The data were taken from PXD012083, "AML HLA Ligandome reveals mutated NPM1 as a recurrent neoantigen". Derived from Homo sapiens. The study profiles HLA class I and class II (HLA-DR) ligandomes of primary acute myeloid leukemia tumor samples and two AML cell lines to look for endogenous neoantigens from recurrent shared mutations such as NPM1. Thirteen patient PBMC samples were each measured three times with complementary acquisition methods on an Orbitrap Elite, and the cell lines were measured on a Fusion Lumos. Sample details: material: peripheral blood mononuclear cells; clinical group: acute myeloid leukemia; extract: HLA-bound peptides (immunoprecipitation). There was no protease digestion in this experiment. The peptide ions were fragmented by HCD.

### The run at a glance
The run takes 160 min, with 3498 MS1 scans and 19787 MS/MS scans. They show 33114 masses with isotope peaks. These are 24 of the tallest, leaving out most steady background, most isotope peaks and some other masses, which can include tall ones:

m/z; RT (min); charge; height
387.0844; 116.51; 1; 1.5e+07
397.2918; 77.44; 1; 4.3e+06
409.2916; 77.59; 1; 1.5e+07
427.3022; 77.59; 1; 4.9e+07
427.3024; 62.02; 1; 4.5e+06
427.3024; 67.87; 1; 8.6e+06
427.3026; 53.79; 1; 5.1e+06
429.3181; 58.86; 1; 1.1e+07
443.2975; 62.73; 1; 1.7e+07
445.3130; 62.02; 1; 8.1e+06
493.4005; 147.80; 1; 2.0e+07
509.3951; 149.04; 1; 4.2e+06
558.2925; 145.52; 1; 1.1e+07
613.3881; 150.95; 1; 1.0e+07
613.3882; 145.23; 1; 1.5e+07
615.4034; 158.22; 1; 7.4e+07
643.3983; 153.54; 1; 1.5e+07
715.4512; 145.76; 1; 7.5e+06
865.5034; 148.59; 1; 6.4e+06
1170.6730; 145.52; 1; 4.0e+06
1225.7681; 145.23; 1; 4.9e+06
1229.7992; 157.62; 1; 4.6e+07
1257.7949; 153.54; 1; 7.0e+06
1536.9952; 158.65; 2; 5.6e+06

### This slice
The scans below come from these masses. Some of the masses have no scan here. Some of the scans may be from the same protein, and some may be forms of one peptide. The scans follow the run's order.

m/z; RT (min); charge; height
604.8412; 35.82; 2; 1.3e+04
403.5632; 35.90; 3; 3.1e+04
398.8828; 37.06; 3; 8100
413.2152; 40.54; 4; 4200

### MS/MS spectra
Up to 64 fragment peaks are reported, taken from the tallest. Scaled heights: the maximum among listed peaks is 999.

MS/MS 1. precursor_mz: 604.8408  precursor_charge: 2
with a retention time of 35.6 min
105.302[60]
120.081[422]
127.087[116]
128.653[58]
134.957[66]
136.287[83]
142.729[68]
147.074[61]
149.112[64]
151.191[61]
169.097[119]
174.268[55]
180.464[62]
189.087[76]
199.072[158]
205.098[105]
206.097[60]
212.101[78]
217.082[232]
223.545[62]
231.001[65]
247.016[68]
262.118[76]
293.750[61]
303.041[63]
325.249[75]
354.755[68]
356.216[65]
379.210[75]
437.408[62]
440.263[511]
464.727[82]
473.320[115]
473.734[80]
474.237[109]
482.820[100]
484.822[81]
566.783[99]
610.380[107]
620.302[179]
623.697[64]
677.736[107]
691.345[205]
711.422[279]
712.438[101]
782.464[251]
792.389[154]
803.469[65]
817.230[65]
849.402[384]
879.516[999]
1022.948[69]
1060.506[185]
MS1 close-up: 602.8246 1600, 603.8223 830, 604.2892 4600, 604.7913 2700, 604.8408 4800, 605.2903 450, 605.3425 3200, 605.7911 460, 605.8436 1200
Candidates, best first:
#1 ESLPATHIRGK: 0.99
From: Metastasis-associated protein MTA2 (MTA2, O94776) (or a close relative)
Peak identities: 189.087 = a2 | 199.072 = b2-H2O | 217.082 = b2 | 356.216 = y6²⁺ | 440.263 = y8²⁺ | 473.320 = y4 | 610.380 = y5 | 711.422 = y6 | 782.464 = y7 | 879.516 = y8

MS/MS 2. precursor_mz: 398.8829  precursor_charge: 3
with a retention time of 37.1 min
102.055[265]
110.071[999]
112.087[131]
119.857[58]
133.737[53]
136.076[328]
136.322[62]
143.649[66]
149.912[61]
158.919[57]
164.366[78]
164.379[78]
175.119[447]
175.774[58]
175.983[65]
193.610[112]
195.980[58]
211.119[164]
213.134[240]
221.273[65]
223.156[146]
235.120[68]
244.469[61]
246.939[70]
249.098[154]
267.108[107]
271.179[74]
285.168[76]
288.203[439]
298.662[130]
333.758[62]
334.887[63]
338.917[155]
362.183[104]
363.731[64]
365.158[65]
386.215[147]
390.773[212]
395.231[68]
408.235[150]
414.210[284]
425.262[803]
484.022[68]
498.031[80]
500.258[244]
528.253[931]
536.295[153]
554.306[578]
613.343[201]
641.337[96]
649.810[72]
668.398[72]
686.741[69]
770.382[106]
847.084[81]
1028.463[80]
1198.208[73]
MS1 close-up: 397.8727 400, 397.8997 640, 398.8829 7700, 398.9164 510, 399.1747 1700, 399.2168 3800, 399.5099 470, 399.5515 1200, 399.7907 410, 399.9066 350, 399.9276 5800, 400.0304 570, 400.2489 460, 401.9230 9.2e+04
Candidates, best first:
#1 ARGENLEHLR: 0.99
From: Vesicle-associated membrane protein 8 (VAMP8, Q9BV40)
Peak identities: 102.055 = Imm-E | 110.071 = Imm-H | 112.087 = Imm-R-NH3 | 175.119 = y1 | 211.119 = b2-NH3 | 213.134 = y3²⁺ | 249.098 = int(EH-H2O) | 267.108 = int(EH) | 271.179 = y2-NH3 | 285.168 = b3 | 288.203 = y2 | 386.215 = a4 | 408.235 = y3-NH3 | 414.210 = b4 | 425.262 = y3 | 500.258 = a5 | 528.253 = b5 | 536.295 = y4-H2O | 554.306 = y4 | 613.343 = a6 | 641.337 = b6 | 770.382 = b7

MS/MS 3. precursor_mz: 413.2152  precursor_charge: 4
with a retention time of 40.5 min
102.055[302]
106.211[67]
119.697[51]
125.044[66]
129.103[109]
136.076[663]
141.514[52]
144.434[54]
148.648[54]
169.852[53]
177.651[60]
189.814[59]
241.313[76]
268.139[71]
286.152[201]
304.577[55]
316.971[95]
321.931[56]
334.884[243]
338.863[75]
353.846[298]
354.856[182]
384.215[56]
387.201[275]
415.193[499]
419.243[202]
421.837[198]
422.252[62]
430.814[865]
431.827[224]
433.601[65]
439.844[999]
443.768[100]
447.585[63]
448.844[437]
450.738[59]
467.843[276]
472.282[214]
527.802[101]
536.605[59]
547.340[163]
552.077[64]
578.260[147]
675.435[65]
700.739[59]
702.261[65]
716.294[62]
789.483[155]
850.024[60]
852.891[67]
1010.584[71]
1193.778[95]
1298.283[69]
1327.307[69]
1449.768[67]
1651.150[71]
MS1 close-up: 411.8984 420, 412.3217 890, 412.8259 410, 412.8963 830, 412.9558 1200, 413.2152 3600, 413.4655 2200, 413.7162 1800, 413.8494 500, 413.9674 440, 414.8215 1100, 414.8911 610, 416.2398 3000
Candidates, best first:
#1 REEYEGPNKKPRF: 0.99
From: Splicing factor, proline- and glutamine-rich (SFPQ, P23246)
Peak identities: 102.055 = Imm-E | 136.076 = Imm-Y | 268.139 = b2-H2O | 286.152 = b2 | 387.201 = a3 | 415.193 = b3 | 419.243 = y3 | 443.768 = y7²⁺ | 472.282 = y8²⁺ | 527.802 = y9-H2O²⁺ | 547.340 = y4 | 578.260 = b4 | 675.435 = y5 | 789.483 = y6

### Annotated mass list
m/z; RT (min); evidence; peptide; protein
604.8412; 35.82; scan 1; ESLPATHIRGK; MTA2 (or a close relative)
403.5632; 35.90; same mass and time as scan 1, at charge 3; ESLPATHIRGK; MTA2 (or a close relative)
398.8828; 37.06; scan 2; ARGENLEHLR; VAMP8
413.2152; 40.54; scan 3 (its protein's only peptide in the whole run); REEYEGPNKKPRF; SFPQ (rests on one peptide)